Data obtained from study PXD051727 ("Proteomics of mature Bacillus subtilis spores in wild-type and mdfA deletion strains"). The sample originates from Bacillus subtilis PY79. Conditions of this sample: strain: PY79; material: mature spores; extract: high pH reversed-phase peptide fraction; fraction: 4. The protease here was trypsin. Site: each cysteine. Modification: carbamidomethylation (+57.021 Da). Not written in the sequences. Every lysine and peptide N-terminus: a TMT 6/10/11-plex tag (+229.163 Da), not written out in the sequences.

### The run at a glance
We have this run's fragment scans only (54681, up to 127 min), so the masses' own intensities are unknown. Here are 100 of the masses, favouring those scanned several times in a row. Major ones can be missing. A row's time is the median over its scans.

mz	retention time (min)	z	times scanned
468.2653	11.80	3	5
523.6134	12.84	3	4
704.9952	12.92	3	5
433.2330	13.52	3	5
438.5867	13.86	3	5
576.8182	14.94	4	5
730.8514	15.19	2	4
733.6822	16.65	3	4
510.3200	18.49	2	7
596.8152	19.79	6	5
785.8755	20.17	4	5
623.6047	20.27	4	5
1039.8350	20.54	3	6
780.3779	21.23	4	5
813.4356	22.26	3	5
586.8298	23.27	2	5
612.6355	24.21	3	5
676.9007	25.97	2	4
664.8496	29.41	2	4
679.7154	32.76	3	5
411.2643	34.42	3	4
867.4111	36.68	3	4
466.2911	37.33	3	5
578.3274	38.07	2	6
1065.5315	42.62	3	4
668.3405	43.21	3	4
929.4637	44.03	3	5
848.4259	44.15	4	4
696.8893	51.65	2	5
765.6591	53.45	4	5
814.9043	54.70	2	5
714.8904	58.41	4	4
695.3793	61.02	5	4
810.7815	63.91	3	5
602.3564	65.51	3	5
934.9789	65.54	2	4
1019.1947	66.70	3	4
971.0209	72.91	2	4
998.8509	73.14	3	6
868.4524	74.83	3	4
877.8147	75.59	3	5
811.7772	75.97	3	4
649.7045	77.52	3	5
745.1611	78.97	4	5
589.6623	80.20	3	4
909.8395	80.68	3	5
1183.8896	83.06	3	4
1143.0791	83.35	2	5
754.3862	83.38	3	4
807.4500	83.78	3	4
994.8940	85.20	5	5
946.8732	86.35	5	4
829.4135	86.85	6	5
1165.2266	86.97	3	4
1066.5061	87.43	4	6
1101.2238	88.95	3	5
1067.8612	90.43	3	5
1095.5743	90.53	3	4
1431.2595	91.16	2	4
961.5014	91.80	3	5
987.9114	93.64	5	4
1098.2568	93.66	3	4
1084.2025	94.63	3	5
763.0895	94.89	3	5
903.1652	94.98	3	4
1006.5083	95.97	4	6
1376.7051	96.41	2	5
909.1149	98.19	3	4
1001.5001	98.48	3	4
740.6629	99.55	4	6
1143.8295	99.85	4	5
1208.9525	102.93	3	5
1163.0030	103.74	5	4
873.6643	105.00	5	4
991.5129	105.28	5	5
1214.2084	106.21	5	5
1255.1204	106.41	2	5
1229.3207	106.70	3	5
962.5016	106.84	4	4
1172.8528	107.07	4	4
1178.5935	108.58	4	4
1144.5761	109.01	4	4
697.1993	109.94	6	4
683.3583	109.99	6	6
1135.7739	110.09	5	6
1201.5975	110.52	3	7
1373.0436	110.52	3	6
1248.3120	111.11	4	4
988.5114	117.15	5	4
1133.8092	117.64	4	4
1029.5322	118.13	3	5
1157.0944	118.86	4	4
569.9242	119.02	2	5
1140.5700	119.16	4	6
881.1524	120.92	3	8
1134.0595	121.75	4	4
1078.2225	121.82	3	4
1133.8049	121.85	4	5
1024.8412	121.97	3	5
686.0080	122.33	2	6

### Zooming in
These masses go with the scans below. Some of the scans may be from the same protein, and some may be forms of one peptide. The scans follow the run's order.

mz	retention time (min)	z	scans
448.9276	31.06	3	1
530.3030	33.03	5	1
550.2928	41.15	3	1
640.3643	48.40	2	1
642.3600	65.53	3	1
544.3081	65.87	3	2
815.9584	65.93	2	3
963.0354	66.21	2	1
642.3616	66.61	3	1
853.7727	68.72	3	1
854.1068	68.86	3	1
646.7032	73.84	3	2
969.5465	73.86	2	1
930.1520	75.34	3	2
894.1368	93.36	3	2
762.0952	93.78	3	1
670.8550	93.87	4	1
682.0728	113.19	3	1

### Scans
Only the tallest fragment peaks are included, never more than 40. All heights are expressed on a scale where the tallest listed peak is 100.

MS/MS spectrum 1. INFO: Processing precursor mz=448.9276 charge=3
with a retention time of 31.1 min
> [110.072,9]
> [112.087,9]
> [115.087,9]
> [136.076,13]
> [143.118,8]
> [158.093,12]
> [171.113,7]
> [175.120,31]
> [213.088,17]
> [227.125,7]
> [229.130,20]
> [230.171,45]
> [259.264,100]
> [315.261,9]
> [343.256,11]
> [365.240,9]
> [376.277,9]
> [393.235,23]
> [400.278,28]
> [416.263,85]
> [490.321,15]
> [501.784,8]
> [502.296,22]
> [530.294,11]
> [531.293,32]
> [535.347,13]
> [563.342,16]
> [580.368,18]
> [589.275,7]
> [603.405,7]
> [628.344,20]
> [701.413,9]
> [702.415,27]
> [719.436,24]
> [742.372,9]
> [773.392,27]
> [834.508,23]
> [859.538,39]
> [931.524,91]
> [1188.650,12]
Shortlist:
- YHPDINK, high
Peaks accounted for:
> [110.072,9] = H immonium
> [112.087,9] = ?
> [115.087,9] = ?
> [136.076,13] = Y immonium
> [143.118,8] = ?
> [158.093,12] = ?
> [171.113,7] = ?
> [175.120,31] = ?
> [213.088,17] = ?
> [227.125,7] = ?
> [229.130,20] = ?
> [230.171,45] = intact tag
> [259.264,100] = ?
> [315.261,9] = ?
> [343.256,11] = ?
> [365.240,9] = a1+
> [376.277,9] = y1+
> [393.235,23] = b1+
> [400.278,28] = ?
> [416.263,85] = ?
> [490.321,15] = y2+
> [501.784,8] = ?
> [502.296,22] = a2+
> [530.294,11] = b2+
> [531.293,32] = ?
> [535.347,13] = ?
> [563.342,16] = ?
> [580.368,18] = ?
> [589.275,7] = ?
> [603.405,7] = y3+
> [628.344,20] = ?
> [701.413,9] = y4-NH3+
> [702.415,27] = ?
> [719.436,24] = ?
> [742.372,9] = b4+
> [773.392,27] = ?
> [834.508,23] = ?
> [859.538,39] = ?
> [931.524,91] = ?
> [1188.650,12] = ?

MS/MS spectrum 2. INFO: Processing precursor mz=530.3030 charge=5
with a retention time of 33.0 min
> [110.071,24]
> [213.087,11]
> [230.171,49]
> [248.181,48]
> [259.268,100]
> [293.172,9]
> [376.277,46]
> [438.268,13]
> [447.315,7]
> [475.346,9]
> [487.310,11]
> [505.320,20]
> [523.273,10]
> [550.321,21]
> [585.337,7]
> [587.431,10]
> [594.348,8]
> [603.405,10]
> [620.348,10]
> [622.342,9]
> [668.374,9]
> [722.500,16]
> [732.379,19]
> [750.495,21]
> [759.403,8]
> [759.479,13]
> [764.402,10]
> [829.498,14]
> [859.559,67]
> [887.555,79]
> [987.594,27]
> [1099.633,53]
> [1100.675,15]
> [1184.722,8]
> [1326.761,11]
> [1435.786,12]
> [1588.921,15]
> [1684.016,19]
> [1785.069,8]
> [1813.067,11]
Shortlist:
- KYHPDINKEAGSDEK, high
Peaks accounted for:
> [110.071,24] = H immonium
> [213.087,11] = int PD
> [230.171,49] = intact tag
> [248.181,48] = ?
> [259.268,100] = ?
> [293.172,9] = ?
> [376.277,46] = y1+
> [438.268,13] = ?
> [447.315,7] = ?
> [475.346,9] = ?
> [487.310,11] = y2-H2O+
> [505.320,20] = y2+
> [523.273,10] = ?
> [550.321,21] = b5++
> [585.337,7] = ?
> [587.431,10] = b1+
> [594.348,8] = ?
> [603.405,10] = ?
> [620.348,10] = y3+
> [622.342,9] = ?
> [668.374,9] = ?
> [722.500,16] = a2+
> [732.379,19] = ?
> [750.495,21] = b2+
> [759.403,8] = ?
> [759.479,13] = ?
> [764.402,10] = y5+
> [829.498,14] = ?
> [859.559,67] = a3+
> [887.555,79] = b3+
> [987.594,27] = ?
> [1099.633,53] = b5+
> [1100.675,15] = ?
> [1184.722,8] = ?
> [1326.761,11] = b7+
> [1435.786,12] = y9+
> [1588.921,15] = ?
> [1684.016,19] = b8+
> [1785.069,8] = a9+
> [1813.067,11] = b9+

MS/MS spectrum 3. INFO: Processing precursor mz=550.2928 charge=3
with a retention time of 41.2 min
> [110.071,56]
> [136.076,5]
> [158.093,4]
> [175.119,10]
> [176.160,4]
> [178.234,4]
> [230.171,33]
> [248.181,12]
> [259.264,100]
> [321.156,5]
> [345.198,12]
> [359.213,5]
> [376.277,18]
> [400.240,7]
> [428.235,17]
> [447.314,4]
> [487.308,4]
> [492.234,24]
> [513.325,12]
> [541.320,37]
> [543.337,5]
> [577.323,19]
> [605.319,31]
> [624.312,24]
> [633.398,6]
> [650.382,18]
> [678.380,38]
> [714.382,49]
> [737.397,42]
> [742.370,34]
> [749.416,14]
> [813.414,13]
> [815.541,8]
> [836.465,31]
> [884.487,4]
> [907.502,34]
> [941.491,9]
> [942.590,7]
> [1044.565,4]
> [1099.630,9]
Shortlist:
- DM[Oxidation]IHAVLGTQYR, high
Peaks accounted for:
> [110.071,56] = H immonium
> [136.076,5] = Y immonium
> [158.093,4] = y1-NH3+
> [175.119,10] = y1+
> [176.160,4] = ?
> [178.234,4] = ?
> [230.171,33] = intact tag
> [248.181,12] = ?
> [259.264,100] = ?
> [321.156,5] = y2-NH3+
> [345.198,12] = b1+
> [359.213,5] = ?
> [376.277,18] = ?
> [400.240,7] = ?
> [428.235,17] = b2-CH4SO+
> [447.314,4] = ?
> [487.308,4] = ?
> [492.234,24] = b2+
> [513.325,12] = ?
> [541.320,37] = b3-CH4SO+
> [543.337,5] = ?
> [577.323,19] = a3+
> [605.319,31] = b3+
> [624.312,24] = y5+
> [633.398,6] = ?
> [650.382,18] = ?
> [678.380,38] = b4-CH4SO+
> [714.382,49] = a4+
> [737.397,42] = y6+
> [742.370,34] = b4+
> [749.416,14] = b5-CH4SO+
> [813.414,13] = b5+
> [815.541,8] = ?
> [836.465,31] = y7+
> [884.487,4] = ?
> [907.502,34] = y8+
> [941.491,9] = ?
> [942.590,7] = ?
> [1044.565,4] = y9+
> [1099.630,9] = ?

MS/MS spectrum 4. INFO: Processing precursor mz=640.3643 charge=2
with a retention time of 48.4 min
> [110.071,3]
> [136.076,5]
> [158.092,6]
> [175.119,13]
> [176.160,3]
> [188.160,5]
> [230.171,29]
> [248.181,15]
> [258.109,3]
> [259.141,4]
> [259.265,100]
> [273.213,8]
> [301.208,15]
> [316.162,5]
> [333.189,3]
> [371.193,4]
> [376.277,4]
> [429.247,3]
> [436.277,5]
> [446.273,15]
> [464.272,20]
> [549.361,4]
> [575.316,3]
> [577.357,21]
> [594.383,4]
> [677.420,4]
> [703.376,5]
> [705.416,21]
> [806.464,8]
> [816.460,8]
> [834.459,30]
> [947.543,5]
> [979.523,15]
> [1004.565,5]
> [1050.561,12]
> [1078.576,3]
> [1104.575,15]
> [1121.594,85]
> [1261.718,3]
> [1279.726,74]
Shortlist:
- AYLQELGTR, high
Peaks accounted for:
> [110.071,3] = ?
> [136.076,5] = Y immonium
> [158.092,6] = y1-NH3+
> [175.119,13] = y1+
> [176.160,3] = ?
> [188.160,5] = ?
> [230.171,29] = intact tag
> [248.181,15] = ?
> [258.109,3] = ?
> [259.141,4] = y2-NH3+
> [259.265,100] = ?
> [273.213,8] = a1+
> [301.208,15] = b1+
> [316.162,5] = y3-NH3+
> [333.189,3] = y3+
> [371.193,4] = int LQE
> [376.277,4] = ?
> [429.247,3] = y4-NH3+
> [436.277,5] = a2+
> [446.273,15] = y4+
> [464.272,20] = b2+
> [549.361,4] = a3+
> [575.316,3] = y5+
> [577.357,21] = b3+
> [594.383,4] = ?
> [677.420,4] = a4+
> [703.376,5] = y6+
> [705.416,21] = b4+
> [806.464,8] = a5+
> [816.460,8] = y7+
> [834.459,30] = b5+
> [947.543,5] = b6+
> [979.523,15] = y8+
> [1004.565,5] = b7+
> [1050.561,12] = ?
> [1078.576,3] = ?
> [1104.575,15] = ?
> [1121.594,85] = ?
> [1261.718,3] = ?
> [1279.726,74] = precursor+

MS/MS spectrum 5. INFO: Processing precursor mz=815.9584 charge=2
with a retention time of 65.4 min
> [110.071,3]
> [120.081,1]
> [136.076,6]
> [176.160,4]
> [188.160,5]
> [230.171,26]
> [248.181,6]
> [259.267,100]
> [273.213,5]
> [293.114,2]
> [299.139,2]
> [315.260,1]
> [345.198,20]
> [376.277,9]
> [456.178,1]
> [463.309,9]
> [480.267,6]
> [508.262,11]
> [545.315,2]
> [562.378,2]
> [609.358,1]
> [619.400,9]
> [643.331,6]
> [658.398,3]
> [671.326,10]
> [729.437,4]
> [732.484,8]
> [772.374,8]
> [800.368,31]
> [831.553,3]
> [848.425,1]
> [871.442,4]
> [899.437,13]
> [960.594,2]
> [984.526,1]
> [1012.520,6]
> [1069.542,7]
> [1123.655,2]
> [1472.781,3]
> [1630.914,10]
Shortlist:
- DYYEVLGVSK, high
Peaks accounted for:
> [110.071,3] = ?
> [120.081,1] = ?
> [136.076,6] = Y immonium
> [176.160,4] = ?
> [188.160,5] = ?
> [230.171,26] = intact tag
> [248.181,6] = ?
> [259.267,100] = ?
> [273.213,5] = ?
> [293.114,2] = int YE
> [299.139,2] = ?
> [315.260,1] = ?
> [345.198,20] = b1+
> [376.277,9] = y1+
> [456.178,1] = int YYE
> [463.309,9] = y2+
> [480.267,6] = a2+
> [508.262,11] = b2+
> [545.315,2] = ?
> [562.378,2] = y3+
> [609.358,1] = ?
> [619.400,9] = y4+
> [643.331,6] = a3+
> [658.398,3] = ?
> [671.326,10] = b3+
> [729.437,4] = ?
> [732.484,8] = y5+
> [772.374,8] = a4+
> [800.368,31] = b4+
> [831.553,3] = y6+
> [848.425,1] = ?
> [871.442,4] = a5+
> [899.437,13] = b5+
> [960.594,2] = y7+
> [984.526,1] = a6+
> [1012.520,6] = b6+
> [1069.542,7] = b7+
> [1123.655,2] = y8+
> [1472.781,3] = ?
> [1630.914,10] = precursor+

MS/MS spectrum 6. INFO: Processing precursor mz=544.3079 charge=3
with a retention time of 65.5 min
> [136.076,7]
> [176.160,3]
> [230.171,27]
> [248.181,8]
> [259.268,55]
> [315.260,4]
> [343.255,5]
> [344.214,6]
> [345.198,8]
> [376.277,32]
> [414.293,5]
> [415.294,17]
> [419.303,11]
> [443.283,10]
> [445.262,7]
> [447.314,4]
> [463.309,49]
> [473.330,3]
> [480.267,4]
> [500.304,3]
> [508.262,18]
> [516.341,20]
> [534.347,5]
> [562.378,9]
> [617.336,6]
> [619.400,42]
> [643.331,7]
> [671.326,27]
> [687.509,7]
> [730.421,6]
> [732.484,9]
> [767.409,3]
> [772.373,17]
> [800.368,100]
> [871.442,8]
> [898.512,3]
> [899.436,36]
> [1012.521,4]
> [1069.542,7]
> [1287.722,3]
Same neutral mass as scan 5, in a different charge state and at about the same time. The peaks in common include that scan's b5+, b6+, b7+, y1+, y2+, y3+, y4+ and y5+.
Shortlist:
- DYYEVLGVSK, high
Peaks accounted for:
> [136.076,7] = Y immonium
> [176.160,3] = ?
> [230.171,27] = intact tag
> [248.181,8] = ?
> [259.268,55] = ?
> [315.260,4] = ?
> [343.255,5] = ?
> [344.214,6] = ?
> [345.198,8] = b1+
> [376.277,32] = y1+
> [414.293,5] = ?
> [415.294,17] = ?
> [419.303,11] = ?
> [443.283,10] = ?
> [445.262,7] = ?
> [447.314,4] = ?
> [463.309,49] = y2+
> [473.330,3] = ?
> [480.267,4] = a2+
> [500.304,3] = ?
> [508.262,18] = b2+
> [516.341,20] = ?
> [534.347,5] = ?
> [562.378,9] = y3+
> [617.336,6] = ?
> [619.400,42] = y4+
> [643.331,7] = a3+
> [671.326,27] = b3+
> [687.509,7] = ?
> [730.421,6] = ?
> [732.484,9] = y5+
> [767.409,3] = ?
> [772.373,17] = a4+
> [800.368,100] = b4+
> [871.442,8] = a5+
> [898.512,3] = ?
> [899.436,36] = b5+
> [1012.521,4] = b6+
> [1069.542,7] = b7+
> [1287.722,3] = ?

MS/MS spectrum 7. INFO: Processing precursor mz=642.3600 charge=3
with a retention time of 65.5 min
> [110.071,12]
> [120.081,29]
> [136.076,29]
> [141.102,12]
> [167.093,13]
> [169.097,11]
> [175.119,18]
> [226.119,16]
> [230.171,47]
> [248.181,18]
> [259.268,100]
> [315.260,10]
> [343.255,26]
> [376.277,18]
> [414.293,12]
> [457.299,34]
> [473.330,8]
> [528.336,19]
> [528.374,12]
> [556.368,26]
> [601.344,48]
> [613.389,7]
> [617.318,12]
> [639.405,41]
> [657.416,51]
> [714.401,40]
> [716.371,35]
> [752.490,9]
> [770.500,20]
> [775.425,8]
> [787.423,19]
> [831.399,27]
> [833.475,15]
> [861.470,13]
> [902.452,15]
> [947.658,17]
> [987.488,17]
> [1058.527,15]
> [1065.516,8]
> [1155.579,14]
Shortlist:
- INVTIPAGVDDGQQLR, high
Peaks accounted for:
> [110.071,12] = ?
> [120.081,29] = ?
> [136.076,29] = ?
> [141.102,12] = int PA-CO
> [167.093,13] = ?
> [169.097,11] = int PA
> [175.119,18] = y1+
> [226.119,16] = int PAG
> [230.171,47] = intact tag
> [248.181,18] = ?
> [259.268,100] = ?
> [315.260,10] = a1+
> [343.255,26] = b1+
> [376.277,18] = ?
> [414.293,12] = ?
> [457.299,34] = b2+
> [473.330,8] = ?
> [528.336,19] = ?
> [528.374,12] = a3+
> [556.368,26] = b3+
> [601.344,48] = y5+
> [613.389,7] = ?
> [617.318,12] = ?
> [639.405,41] = b4-H2O+
> [657.416,51] = b4+
> [714.401,40] = ?
> [716.371,35] = y6+
> [752.490,9] = b5-H2O+
> [770.500,20] = b5+
> [775.425,8] = ?
> [787.423,19] = ?
> [831.399,27] = y7+
> [833.475,15] = ?
> [861.470,13] = ?
> [902.452,15] = ?
> [947.658,17] = ?
> [987.488,17] = y9+
> [1058.527,15] = y10+
> [1065.516,8] = ?
> [1155.579,14] = y11+

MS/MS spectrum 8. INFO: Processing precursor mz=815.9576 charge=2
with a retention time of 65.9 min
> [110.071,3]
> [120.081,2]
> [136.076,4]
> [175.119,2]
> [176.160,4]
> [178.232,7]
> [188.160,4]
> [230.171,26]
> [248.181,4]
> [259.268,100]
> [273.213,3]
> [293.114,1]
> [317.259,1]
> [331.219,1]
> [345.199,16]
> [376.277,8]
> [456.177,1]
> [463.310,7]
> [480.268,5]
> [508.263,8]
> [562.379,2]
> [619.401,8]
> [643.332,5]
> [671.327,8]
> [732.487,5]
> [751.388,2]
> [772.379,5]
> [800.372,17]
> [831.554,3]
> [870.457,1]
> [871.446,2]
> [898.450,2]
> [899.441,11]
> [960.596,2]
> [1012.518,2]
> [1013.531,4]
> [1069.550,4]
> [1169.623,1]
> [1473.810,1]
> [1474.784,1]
Same neutral mass as scan 6, at another charge and at about the same time. Shared peaks include scan 6's b5+, b6+, b7+, y1+, y2+, y3+, y4+ and y5+.
Shortlist:
- DYYEVLGVSK, high
Peaks accounted for:
> [110.071,3] = ?
> [120.081,2] = ?
> [136.076,4] = Y immonium
> [175.119,2] = ?
> [176.160,4] = ?
> [178.232,7] = ?
> [188.160,4] = ?
> [230.171,26] = intact tag
> [248.181,4] = ?
> [259.268,100] = ?
> [273.213,3] = ?
> [293.114,1] = ?
> [317.259,1] = ?
> [331.219,1] = ?
> [345.199,16] = b1+
> [376.277,8] = y1+
> [456.177,1] = int YYE
> [463.310,7] = y2+
> [480.268,5] = a2+
> [508.263,8] = b2+
> [562.379,2] = y3+
> [619.401,8] = y4+
> [643.332,5] = a3+
> [671.327,8] = b3+
> [732.487,5] = y5+
> [751.388,2] = ?
> [772.379,5] = a4+
> [800.372,17] = b4+
> [831.554,3] = y6+
> [870.457,1] = ?
> [871.446,2] = a5+
> [898.450,2] = ?
> [899.441,11] = b5+
> [960.596,2] = y7+
> [1012.518,2] = b6+
> [1013.531,4] = ?
> [1069.550,4] = b7+
> [1169.623,1] = ?
> [1473.810,1] = ?
> [1474.784,1] = ?

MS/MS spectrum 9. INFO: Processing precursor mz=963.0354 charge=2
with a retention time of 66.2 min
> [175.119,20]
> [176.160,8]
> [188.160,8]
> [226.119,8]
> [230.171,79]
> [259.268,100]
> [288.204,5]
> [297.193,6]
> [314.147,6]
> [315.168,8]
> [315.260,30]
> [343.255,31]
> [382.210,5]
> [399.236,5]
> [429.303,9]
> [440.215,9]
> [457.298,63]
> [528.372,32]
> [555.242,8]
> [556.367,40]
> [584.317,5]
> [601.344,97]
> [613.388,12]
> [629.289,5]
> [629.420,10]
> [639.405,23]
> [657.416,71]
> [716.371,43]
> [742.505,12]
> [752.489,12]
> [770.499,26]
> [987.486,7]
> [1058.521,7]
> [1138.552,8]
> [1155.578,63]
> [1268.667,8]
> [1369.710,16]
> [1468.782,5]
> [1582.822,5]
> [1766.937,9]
The same neutral mass as scan 7, at another charge. The peaks in common include scan 7's b4+, b5+, y1+, y5+, y6+, y9+, y10+ and y11+.
Shortlist:
- INVTIPAGVDDGQQLR, high
Peaks accounted for:
> [175.119,20] = y1+
> [176.160,8] = ?
> [188.160,8] = ?
> [226.119,8] = int PAG
> [230.171,79] = intact tag
> [259.268,100] = ?
> [288.204,5] = y2+
> [297.193,6] = ?
> [314.147,6] = int GQQ
> [315.168,8] = int NVT
> [315.260,30] = a1+
> [343.255,31] = b1+
> [382.210,5] = ?
> [399.236,5] = y3-NH3+
> [429.303,9] = a2+
> [440.215,9] = int PAGVD
> [457.298,63] = b2+
> [528.372,32] = a3+
> [555.242,8] = int PAGVDD
> [556.367,40] = b3+
> [584.317,5] = y5-NH3+
> [601.344,97] = y5+
> [613.388,12] = ?
> [629.289,5] = ?
> [629.420,10] = a4+
> [639.405,23] = b4-H2O+
> [657.416,71] = b4+
> [716.371,43] = y6+
> [742.505,12] = a5+
> [752.489,12] = b5-H2O+
> [770.499,26] = b5+
> [987.486,7] = y9+
> [1058.521,7] = y10+
> [1138.552,8] = y11-NH3+
> [1155.578,63] = y11+
> [1268.667,8] = y12+
> [1369.710,16] = y13+
> [1468.782,5] = y14+
> [1582.822,5] = y15+
> [1766.937,9] = ?

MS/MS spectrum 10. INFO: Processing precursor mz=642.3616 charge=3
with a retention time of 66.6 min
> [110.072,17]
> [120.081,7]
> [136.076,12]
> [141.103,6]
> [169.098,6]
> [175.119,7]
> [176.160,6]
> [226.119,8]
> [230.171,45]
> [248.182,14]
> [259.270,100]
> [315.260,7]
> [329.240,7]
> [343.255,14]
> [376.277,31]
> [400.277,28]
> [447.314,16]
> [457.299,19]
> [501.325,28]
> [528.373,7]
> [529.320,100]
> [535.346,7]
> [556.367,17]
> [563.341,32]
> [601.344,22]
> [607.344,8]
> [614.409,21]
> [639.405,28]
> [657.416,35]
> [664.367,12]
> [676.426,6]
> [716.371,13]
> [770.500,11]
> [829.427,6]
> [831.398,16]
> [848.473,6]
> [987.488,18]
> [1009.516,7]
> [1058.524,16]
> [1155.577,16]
Same precursor as scan 7. Recurring here: that scan's b5+, y1+, y5+, y6+, y7+, y9+, y10+ and y11+.
Shortlist:
- INVTIPAGVDDGQQLR, high
Peaks accounted for:
> [110.072,17] = ?
> [120.081,7] = ?
> [136.076,12] = ?
> [141.103,6] = ?
> [169.098,6] = ?
> [175.119,7] = y1+
> [176.160,6] = ?
> [226.119,8] = int PAG
> [230.171,45] = intact tag
> [248.182,14] = ?
> [259.270,100] = ?
> [315.260,7] = a1+
> [329.240,7] = ?
> [343.255,14] = b1+
> [376.277,31] = ?
> [400.277,28] = ?
> [447.314,16] = ?
> [457.299,19] = b2+
> [501.325,28] = ?
> [528.373,7] = a3+
> [529.320,100] = ?
> [535.346,7] = ?
> [556.367,17] = b3+
> [563.341,32] = ?
> [601.344,22] = y5+
> [607.344,8] = ?
> [614.409,21] = ?
> [639.405,28] = b4-H2O+
> [657.416,35] = b4+
> [664.367,12] = ?
> [676.426,6] = ?
> [716.371,13] = y6+
> [770.500,11] = b5+
> [829.427,6] = ?
> [831.398,16] = y7+
> [848.473,6] = ?
> [987.488,18] = y9+
> [1009.516,7] = ?
> [1058.524,16] = y10+
> [1155.577,16] = y11+

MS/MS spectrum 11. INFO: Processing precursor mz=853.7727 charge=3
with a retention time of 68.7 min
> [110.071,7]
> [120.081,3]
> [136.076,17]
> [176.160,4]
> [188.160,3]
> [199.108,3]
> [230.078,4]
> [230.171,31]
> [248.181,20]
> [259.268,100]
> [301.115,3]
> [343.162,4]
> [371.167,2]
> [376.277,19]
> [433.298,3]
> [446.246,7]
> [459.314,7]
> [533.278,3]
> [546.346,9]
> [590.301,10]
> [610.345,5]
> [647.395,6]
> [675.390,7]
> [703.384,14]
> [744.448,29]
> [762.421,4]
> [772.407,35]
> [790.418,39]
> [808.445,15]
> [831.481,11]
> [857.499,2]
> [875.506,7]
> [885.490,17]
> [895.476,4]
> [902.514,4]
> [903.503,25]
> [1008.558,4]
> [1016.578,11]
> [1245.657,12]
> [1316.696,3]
Shortlist:
- TDSGLSIINDAYNASPTSM[Oxidation]K, high
Peaks accounted for:
> [110.071,7] = ?
> [120.081,3] = ?
> [136.076,17] = Y immonium
> [176.160,4] = ?
> [188.160,3] = ?
> [199.108,3] = int PT
> [230.078,4] = int ND
> [230.171,31] = intact tag
> [248.181,20] = ?
> [259.268,100] = ?
> [301.115,3] = int NDA
> [343.162,4] = int IND
> [371.167,2] = ?
> [376.277,19] = y1+
> [433.298,3] = ?
> [446.246,7] = b2+
> [459.314,7] = y2-CH4SO+
> [533.278,3] = b3+
> [546.346,9] = y3-CH4SO+
> [590.301,10] = b4+
> [610.345,5] = y3+
> [647.395,6] = y4-CH4SO+
> [675.390,7] = a5+
> [703.384,14] = b5+
> [744.448,29] = y5-CH4SO+
> [762.421,4] = a6+
> [772.407,35] = b6-H2O+
> [790.418,39] = b6+
> [808.445,15] = y5+
> [831.481,11] = y6-CH4SO+
> [857.499,2] = ?
> [875.506,7] = a7+
> [885.490,17] = b7-H2O+
> [895.476,4] = y6+
> [902.514,4] = y7-CH4SO+
> [903.503,25] = b7+
> [1008.558,4] = ?
> [1016.578,11] = b8+
> [1245.657,12] = b10+
> [1316.696,3] = b11+

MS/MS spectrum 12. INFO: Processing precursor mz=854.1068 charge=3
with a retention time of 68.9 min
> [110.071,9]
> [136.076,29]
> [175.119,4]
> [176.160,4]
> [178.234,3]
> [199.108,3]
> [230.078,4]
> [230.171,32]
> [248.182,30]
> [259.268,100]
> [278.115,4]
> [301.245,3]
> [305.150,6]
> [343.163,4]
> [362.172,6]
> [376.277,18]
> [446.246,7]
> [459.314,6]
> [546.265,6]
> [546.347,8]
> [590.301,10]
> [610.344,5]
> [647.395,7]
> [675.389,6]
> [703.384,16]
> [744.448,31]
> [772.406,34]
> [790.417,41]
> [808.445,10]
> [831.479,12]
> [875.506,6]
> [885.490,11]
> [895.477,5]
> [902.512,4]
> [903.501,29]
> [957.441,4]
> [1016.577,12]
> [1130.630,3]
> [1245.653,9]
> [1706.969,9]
Shortlist:
- TDSGLSIINDAYNASPTSM[Oxidation]K via the M+1 peak, high
Peaks accounted for:
> [110.071,9] = ?
> [136.076,29] = Y immonium
> [175.119,4] = ?
> [176.160,4] = ?
> [178.234,3] = ?
> [199.108,3] = int PT
> [230.078,4] = int ND
> [230.171,32] = intact tag
> [248.182,30] = ?
> [259.268,100] = ?
> [278.115,4] = int YN
> [301.245,3] = ?
> [305.150,6] = ?
> [343.163,4] = int IND
> [362.172,6] = ?
> [376.277,18] = y1+
> [446.246,7] = b2+
> [459.314,6] = y2-CH4SO+
> [546.265,6] = ?
> [546.347,8] = y3-CH4SO+
> [590.301,10] = b4+
> [610.344,5] = y3+
> [647.395,7] = y4-CH4SO+
> [675.389,6] = a5+
> [703.384,16] = b5+
> [744.448,31] = y5-CH4SO+
> [772.406,34] = b6-H2O+
> [790.417,41] = b6+
> [808.445,10] = y5+
> [831.479,12] = y6-CH4SO+
> [875.506,6] = a7+
> [885.490,11] = b7-H2O+
> [895.477,5] = y6+
> [902.512,4] = y7-CH4SO+
> [903.501,29] = b7+
> [957.441,4] = ?
> [1016.577,12] = b8+
> [1130.630,3] = b9+
> [1245.653,9] = b10+
> [1706.969,9] = ?

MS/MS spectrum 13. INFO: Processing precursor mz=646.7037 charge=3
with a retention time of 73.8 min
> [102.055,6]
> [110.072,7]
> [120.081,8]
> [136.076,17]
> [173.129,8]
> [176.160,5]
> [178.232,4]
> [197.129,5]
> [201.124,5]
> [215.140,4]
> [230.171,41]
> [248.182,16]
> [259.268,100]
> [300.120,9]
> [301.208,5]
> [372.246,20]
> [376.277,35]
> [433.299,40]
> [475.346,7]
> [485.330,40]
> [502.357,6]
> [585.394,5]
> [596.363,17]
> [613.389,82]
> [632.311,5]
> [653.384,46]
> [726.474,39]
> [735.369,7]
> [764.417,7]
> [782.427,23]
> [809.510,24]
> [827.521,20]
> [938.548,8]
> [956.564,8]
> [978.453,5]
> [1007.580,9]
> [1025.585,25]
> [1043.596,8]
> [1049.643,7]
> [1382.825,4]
Shortlist:
- AAIQLTESLEGYGK, high
Peaks accounted for:
> [102.055,6] = E immonium
> [110.072,7] = ?
> [120.081,8] = ?
> [136.076,17] = Y immonium
> [173.129,8] = int SL-CO
> [176.160,5] = ?
> [178.232,4] = ?
> [197.129,5] = int LT-H2O
> [201.124,5] = int SL
> [215.140,4] = int LT
> [230.171,41] = intact tag
> [248.182,16] = ?
> [259.268,100] = ?
> [300.120,9] = ?
> [301.208,5] = b1+
> [372.246,20] = b2+
> [376.277,35] = y1+
> [433.299,40] = y2+
> [475.346,7] = ?
> [485.330,40] = b3+
> [502.357,6] = ?
> [585.394,5] = a4+
> [596.363,17] = y3+
> [613.389,82] = b4+
> [632.311,5] = ?
> [653.384,46] = y4+
> [726.474,39] = b5+
> [735.369,7] = ?
> [764.417,7] = y5-H2O+
> [782.427,23] = y5+
> [809.510,24] = b6-H2O+
> [827.521,20] = b6+
> [938.548,8] = b7-H2O+
> [956.564,8] = b7+
> [978.453,5] = ?
> [1007.580,9] = ?
> [1025.585,25] = b8-H2O+
> [1043.596,8] = b8+
> [1049.643,7] = ?
> [1382.825,4] = ?

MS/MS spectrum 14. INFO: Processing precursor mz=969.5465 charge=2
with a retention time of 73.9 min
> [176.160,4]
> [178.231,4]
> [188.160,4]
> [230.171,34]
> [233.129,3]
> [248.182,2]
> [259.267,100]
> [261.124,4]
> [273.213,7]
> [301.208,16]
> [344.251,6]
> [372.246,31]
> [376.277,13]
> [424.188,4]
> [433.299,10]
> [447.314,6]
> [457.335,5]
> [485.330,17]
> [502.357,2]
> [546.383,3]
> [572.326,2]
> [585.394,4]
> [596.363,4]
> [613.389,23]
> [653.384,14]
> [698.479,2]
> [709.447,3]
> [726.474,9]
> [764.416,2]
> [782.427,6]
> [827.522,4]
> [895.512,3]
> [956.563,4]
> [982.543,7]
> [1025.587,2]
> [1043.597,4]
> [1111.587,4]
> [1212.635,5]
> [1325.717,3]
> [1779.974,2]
The same neutral mass as scan 13, at another charge and at about the same time. The peaks in common include that scan's b6+, b7+, b8+, y1+, y2+, y3+, y4+ and y5+.
Shortlist:
- AAIQLTESLEGYGK, high
Peaks accounted for:
> [176.160,4] = ?
> [178.231,4] = ?
> [188.160,4] = ?
> [230.171,34] = intact tag
> [233.129,3] = ?
> [248.182,2] = ?
> [259.267,100] = ?
> [261.124,4] = ?
> [273.213,7] = a1+
> [301.208,16] = b1+
> [344.251,6] = a2+
> [372.246,31] = b2+
> [376.277,13] = y1+
> [424.188,4] = ?
> [433.299,10] = y2+
> [447.314,6] = ?
> [457.335,5] = a3+
> [485.330,17] = b3+
> [502.357,2] = ?
> [546.383,3] = ?
> [572.326,2] = ?
> [585.394,4] = a4+
> [596.363,4] = y3+
> [613.389,23] = b4+
> [653.384,14] = y4+
> [698.479,2] = a5+
> [709.447,3] = b5-NH3+
> [726.474,9] = b5+
> [764.416,2] = y5-H2O+
> [782.427,6] = y5+
> [827.522,4] = b6+
> [895.512,3] = y6+
> [956.563,4] = b7+
> [982.543,7] = y7+
> [1025.587,2] = b8-H2O+
> [1043.597,4] = b8+
> [1111.587,4] = y8+
> [1212.635,5] = y9+
> [1325.717,3] = y10+
> [1779.974,2] = ?

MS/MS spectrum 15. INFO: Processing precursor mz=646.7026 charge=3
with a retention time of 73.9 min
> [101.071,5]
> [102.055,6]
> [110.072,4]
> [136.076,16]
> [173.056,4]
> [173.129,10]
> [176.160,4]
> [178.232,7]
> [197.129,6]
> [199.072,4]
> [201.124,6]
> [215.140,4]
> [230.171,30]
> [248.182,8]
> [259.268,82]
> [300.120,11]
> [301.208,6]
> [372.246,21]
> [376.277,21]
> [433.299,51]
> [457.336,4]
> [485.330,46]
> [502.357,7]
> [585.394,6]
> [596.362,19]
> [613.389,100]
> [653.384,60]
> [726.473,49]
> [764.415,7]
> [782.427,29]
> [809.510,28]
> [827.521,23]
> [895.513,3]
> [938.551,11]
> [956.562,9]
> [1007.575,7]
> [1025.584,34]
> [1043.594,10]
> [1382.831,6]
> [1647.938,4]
The same precursor as scan 13 and at about the same time. The peaks in common include that scan's b6+, b7+, b8+, y1+, y2+, y3+, y4+ and y5+.
Shortlist:
- AAIQLTESLEGYGK, high
Peaks accounted for:
> [101.071,5] = Q immonium
> [102.055,6] = E immonium
> [110.072,4] = ?
> [136.076,16] = Y immonium
> [173.056,4] = ?
> [173.129,10] = int SL-CO
> [176.160,4] = ?
> [178.232,7] = ?
> [197.129,6] = int LT-H2O
> [199.072,4] = ?
> [201.124,6] = int SL
> [215.140,4] = int LT
> [230.171,30] = intact tag
> [248.182,8] = ?
> [259.268,82] = ?
> [300.120,11] = ?
> [301.208,6] = b1+
> [372.246,21] = b2+
> [376.277,21] = y1+
> [433.299,51] = y2+
> [457.336,4] = a3+
> [485.330,46] = b3+
> [502.357,7] = ?
> [585.394,6] = a4+
> [596.362,19] = y3+
> [613.389,100] = b4+
> [653.384,60] = y4+
> [726.473,49] = b5+
> [764.415,7] = y5-H2O+
> [782.427,29] = y5+
> [809.510,28] = b6-H2O+
> [827.521,23] = b6+
> [895.513,3] = y6+
> [938.551,11] = b7-H2O+
> [956.562,9] = b7+
> [1007.575,7] = ?
> [1025.584,34] = b8-H2O+
> [1043.594,10] = b8+
> [1382.831,6] = ?
> [1647.938,4] = ?

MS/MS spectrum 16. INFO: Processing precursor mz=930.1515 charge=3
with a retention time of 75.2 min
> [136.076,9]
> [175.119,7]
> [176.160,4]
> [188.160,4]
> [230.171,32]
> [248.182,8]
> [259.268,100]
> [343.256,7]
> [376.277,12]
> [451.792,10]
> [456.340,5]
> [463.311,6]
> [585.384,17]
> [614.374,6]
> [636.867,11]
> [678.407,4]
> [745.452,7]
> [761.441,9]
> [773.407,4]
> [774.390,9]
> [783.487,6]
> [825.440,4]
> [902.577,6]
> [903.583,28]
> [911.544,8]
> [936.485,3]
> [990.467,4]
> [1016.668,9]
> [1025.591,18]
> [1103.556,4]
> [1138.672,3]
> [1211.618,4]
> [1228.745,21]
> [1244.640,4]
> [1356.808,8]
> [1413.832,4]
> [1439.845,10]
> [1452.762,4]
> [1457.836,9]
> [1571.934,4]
Shortlist: not identified

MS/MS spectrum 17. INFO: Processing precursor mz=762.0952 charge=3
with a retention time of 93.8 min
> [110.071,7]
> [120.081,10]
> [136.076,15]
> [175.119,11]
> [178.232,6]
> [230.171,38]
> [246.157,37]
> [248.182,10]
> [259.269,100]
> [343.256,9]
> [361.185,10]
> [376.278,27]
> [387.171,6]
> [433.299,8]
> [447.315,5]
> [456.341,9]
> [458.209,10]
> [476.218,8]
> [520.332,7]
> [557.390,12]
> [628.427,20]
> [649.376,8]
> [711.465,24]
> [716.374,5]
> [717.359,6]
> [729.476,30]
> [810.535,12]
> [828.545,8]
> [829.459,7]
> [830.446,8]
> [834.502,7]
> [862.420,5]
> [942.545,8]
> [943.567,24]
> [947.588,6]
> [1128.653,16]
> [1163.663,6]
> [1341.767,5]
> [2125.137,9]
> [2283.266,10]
Shortlist:
- ILTATVDNANVLLQIDN[Deamidated]AR, high
Peaks accounted for:
> [110.071,7] = ?
> [120.081,10] = ?
> [136.076,15] = ?
> [175.119,11] = y1+
> [178.232,6] = ?
> [230.171,38] = intact tag
> [246.157,37] = y2+
> [248.182,10] = ?
> [259.269,100] = ?
> [343.256,9] = b1+
> [361.185,10] = y3+
> [376.278,27] = ?
> [387.171,6] = ?
> [433.299,8] = ?
> [447.315,5] = ?
> [456.341,9] = b2+
> [458.209,10] = ?
> [476.218,8] = y4+
> [520.332,7] = ?
> [557.390,12] = b3+
> [628.427,20] = b4+
> [649.376,8] = ?
> [711.465,24] = b5-H2O+
> [716.374,5] = ?
> [717.359,6] = y6+
> [729.476,30] = b5+
> [810.535,12] = b6-H2O+
> [828.545,8] = b6+
> [829.459,7] = ?
> [830.446,8] = y7+
> [834.502,7] = ?
> [862.420,5] = ?
> [942.545,8] = ?
> [943.567,24] = b7+
> [947.588,6] = ?
> [1128.653,16] = b9+
> [1163.663,6] = ?
> [1341.767,5] = b11+
> [2125.137,9] = ?
> [2283.266,10] = ?

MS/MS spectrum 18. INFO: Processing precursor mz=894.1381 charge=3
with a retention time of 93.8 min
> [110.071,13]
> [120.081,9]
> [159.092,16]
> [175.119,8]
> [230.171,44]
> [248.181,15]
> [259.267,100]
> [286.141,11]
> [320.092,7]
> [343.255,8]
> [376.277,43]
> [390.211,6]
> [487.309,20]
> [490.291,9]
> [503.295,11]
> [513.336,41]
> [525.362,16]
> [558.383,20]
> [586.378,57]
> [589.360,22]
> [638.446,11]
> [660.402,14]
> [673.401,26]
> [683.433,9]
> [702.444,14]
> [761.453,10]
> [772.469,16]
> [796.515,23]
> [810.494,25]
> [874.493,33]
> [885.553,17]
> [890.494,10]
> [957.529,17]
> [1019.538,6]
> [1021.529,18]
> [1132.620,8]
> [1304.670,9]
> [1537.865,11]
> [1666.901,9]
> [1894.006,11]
Shortlist:
- M[Oxidation]LVLGDM[Oxidation]LELGDLEETFHK, high
Peaks accounted for:
> [110.071,13] = H immonium
> [120.081,9] = F immonium
> [159.092,16] = ?
> [175.119,8] = ?
> [230.171,44] = intact tag
> [248.181,15] = ?
> [259.267,100] = ?
> [286.141,11] = int LGD
> [320.092,7] = int GDM[Oxidation]
> [343.255,8] = ?
> [376.277,43] = y1+
> [390.211,6] = ?
> [487.309,20] = ?
> [490.291,9] = b2+
> [503.295,11] = ?
> [513.336,41] = y2+
> [525.362,16] = b3-CH4SO+
> [558.383,20] = ?
> [586.378,57] = ?
> [589.360,22] = b3+
> [638.446,11] = b4-CH4SO+
> [660.402,14] = y3+
> [673.401,26] = ?
> [683.433,9] = ?
> [702.444,14] = b4+
> [761.453,10] = y4+
> [772.469,16] = ?
> [796.515,23] = ?
> [810.494,25] = b6-CH4SO+
> [874.493,33] = b6+
> [885.553,17] = ?
> [890.494,10] = y5+
> [957.529,17] = b7-CH4SO+
> [1019.538,6] = y6+
> [1021.529,18] = b7+
> [1132.620,8] = y7+
> [1304.670,9] = y9+
> [1537.865,11] = ?
> [1666.901,9] = ?
> [1894.006,11] = ?

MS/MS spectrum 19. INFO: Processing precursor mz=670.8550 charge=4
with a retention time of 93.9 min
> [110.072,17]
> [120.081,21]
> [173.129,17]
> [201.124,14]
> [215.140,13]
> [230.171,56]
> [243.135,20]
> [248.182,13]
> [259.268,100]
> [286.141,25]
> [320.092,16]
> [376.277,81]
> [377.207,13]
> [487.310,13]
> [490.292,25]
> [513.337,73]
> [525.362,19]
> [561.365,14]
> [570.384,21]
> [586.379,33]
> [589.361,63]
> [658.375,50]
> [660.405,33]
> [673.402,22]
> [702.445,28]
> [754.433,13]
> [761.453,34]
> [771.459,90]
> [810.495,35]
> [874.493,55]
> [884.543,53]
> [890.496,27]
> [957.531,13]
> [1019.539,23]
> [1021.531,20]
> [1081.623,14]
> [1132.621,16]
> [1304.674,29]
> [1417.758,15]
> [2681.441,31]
The same neutral mass as scan 18, in a different charge state and at about the same time. Shared peaks include that scan's y1+, y2+, y3+, y4+, y5+, y6+, y7+ and y9+.
Shortlist:
- M[Oxidation]LVLGDM[Oxidation]LELGDLEETFHK, high
Peaks accounted for:
> [110.072,17] = H immonium
> [120.081,21] = F immonium
> [173.129,17] = ?
> [201.124,14] = ?
> [215.140,13] = int LE-CO
> [230.171,56] = intact tag
> [243.135,20] = int LE
> [248.182,13] = ?
> [259.268,100] = ?
> [286.141,25] = int LGD
> [320.092,16] = int GDM[Oxidation]
> [376.277,81] = y1+
> [377.207,13] = b1+
> [487.310,13] = ?
> [490.292,25] = b2+
> [513.337,73] = y2+
> [525.362,19] = b3-CH4SO+
> [561.365,14] = a3+
> [570.384,21] = ?
> [586.379,33] = ?
> [589.361,63] = b3+
> [658.375,50] = ?
> [660.405,33] = y3+
> [673.402,22] = ?
> [702.445,28] = b4+
> [754.433,13] = ?
> [761.453,34] = y4+
> [771.459,90] = ?
> [810.495,35] = b6-CH4SO+
> [874.493,55] = b6+
> [884.543,53] = ?
> [890.496,27] = y5+
> [957.531,13] = b7-CH4SO+
> [1019.539,23] = y6+
> [1021.531,20] = b7+
> [1081.623,14] = ?
> [1132.621,16] = y7+
> [1304.674,29] = y9+
> [1417.758,15] = y10+
> [2681.441,31] = ?

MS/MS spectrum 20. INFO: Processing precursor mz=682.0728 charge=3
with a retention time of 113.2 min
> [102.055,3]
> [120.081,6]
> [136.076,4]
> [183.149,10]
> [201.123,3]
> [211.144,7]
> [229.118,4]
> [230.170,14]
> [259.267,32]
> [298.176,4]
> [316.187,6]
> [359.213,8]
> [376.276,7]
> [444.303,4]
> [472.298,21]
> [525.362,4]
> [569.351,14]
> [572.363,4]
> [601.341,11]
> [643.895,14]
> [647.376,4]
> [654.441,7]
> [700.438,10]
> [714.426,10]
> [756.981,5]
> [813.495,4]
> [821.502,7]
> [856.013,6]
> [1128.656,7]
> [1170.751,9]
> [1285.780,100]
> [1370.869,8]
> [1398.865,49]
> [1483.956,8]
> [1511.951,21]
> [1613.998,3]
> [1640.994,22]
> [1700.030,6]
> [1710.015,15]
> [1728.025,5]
Shortlist:
- LEEIVKDLIESPLS via the M+1 peak, high
Peaks accounted for:
> [102.055,3] = E immonium
> [120.081,6] = ?
> [136.076,4] = ?
> [183.149,10] = int PL-CO
> [201.123,3] = y2-H2O+
> [211.144,7] = int PL
> [229.118,4] = int DL
> [230.170,14] = intact tag
> [259.267,32] = ?
> [298.176,4] = y3-H2O+
> [316.187,6] = y3+
> [359.213,8] = ?
> [376.276,7] = ?
> [444.303,4] = a2+
> [472.298,21] = b2+
> [525.362,4] = ?
> [569.351,14] = ?
> [572.363,4] = int VKD
> [601.341,11] = b3+
> [643.895,14] = ?
> [647.376,4] = ?
> [654.441,7] = ?
> [700.438,10] = ?
> [714.426,10] = b4+
> [756.981,5] = ?
> [813.495,4] = b5+
> [821.502,7] = ?
> [856.013,6] = ?
> [1128.656,7] = ?
> [1170.751,9] = b6+
> [1285.780,100] = b7+
> [1370.869,8] = a8+
> [1398.865,49] = b8+
> [1483.956,8] = a9+
> [1511.951,21] = b9+
> [1613.998,3] = ?
> [1640.994,22] = b10+
> [1700.030,6] = a11+
> [1710.015,15] = b11-H2O+
> [1728.025,5] = b11+

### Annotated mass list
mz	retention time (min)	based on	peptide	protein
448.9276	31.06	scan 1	YHPDINK	dnaJ
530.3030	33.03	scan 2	KYHPDINKEAGSDEK	dnaJ
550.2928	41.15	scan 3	DM[Oxidation]IHAVLGTQYR	murF
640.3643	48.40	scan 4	AYLQELGTR	murF
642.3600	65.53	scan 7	INVTIPAGVDDGQQLR	dnaJ
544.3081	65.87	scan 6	DYYEVLGVSK	dnaJ
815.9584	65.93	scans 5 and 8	DYYEVLGVSK	dnaJ
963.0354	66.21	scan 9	INVTIPAGVDDGQQLR	dnaJ
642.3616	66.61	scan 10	INVTIPAGVDDGQQLR	dnaJ
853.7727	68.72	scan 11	TDSGLSIINDAYNASPTSM[Oxidation]K	murF
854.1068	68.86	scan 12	TDSGLSIINDAYNASPTSM[Oxidation]K via the M+1 peak	murF
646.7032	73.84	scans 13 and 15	AAIQLTESLEGYGK	murF
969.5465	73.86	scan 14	AAIQLTESLEGYGK	murF
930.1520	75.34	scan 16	unknown	-
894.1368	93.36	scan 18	M[Oxidation]LVLGDM[Oxidation]LELGDLEETFHK	murF
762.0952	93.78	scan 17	ILTATVDNANVLLQIDN[Deamidated]AR	KRT14 of Homo sapiens (or a close relative), a contaminant
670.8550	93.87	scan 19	M[Oxidation]LVLGDM[Oxidation]LELGDLEETFHK	murF
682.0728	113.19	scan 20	LEEIVKDLIESPLS via the M+1 peak	murF

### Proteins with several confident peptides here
- Scans 1, 2, 5, 6, 7, 8, 9 and 10: 4 peptides of Chaperone protein DnaJ (dnaJ, P17631). These scans cover residues 5-14, 31-45 and 217-232 of its 375 residues.
- Scans 3, 4, 11, 12, 13, 14, 15, 18, 19 and 20: 6 peptides of UDP-N-acetylmuramoyl-tripeptide--D-alanyl-D-alanine ligase (murF, P96613). These scans cover residues 99-107, 122-133, 321-354, 356-374 and 444-457 of its 457 residues.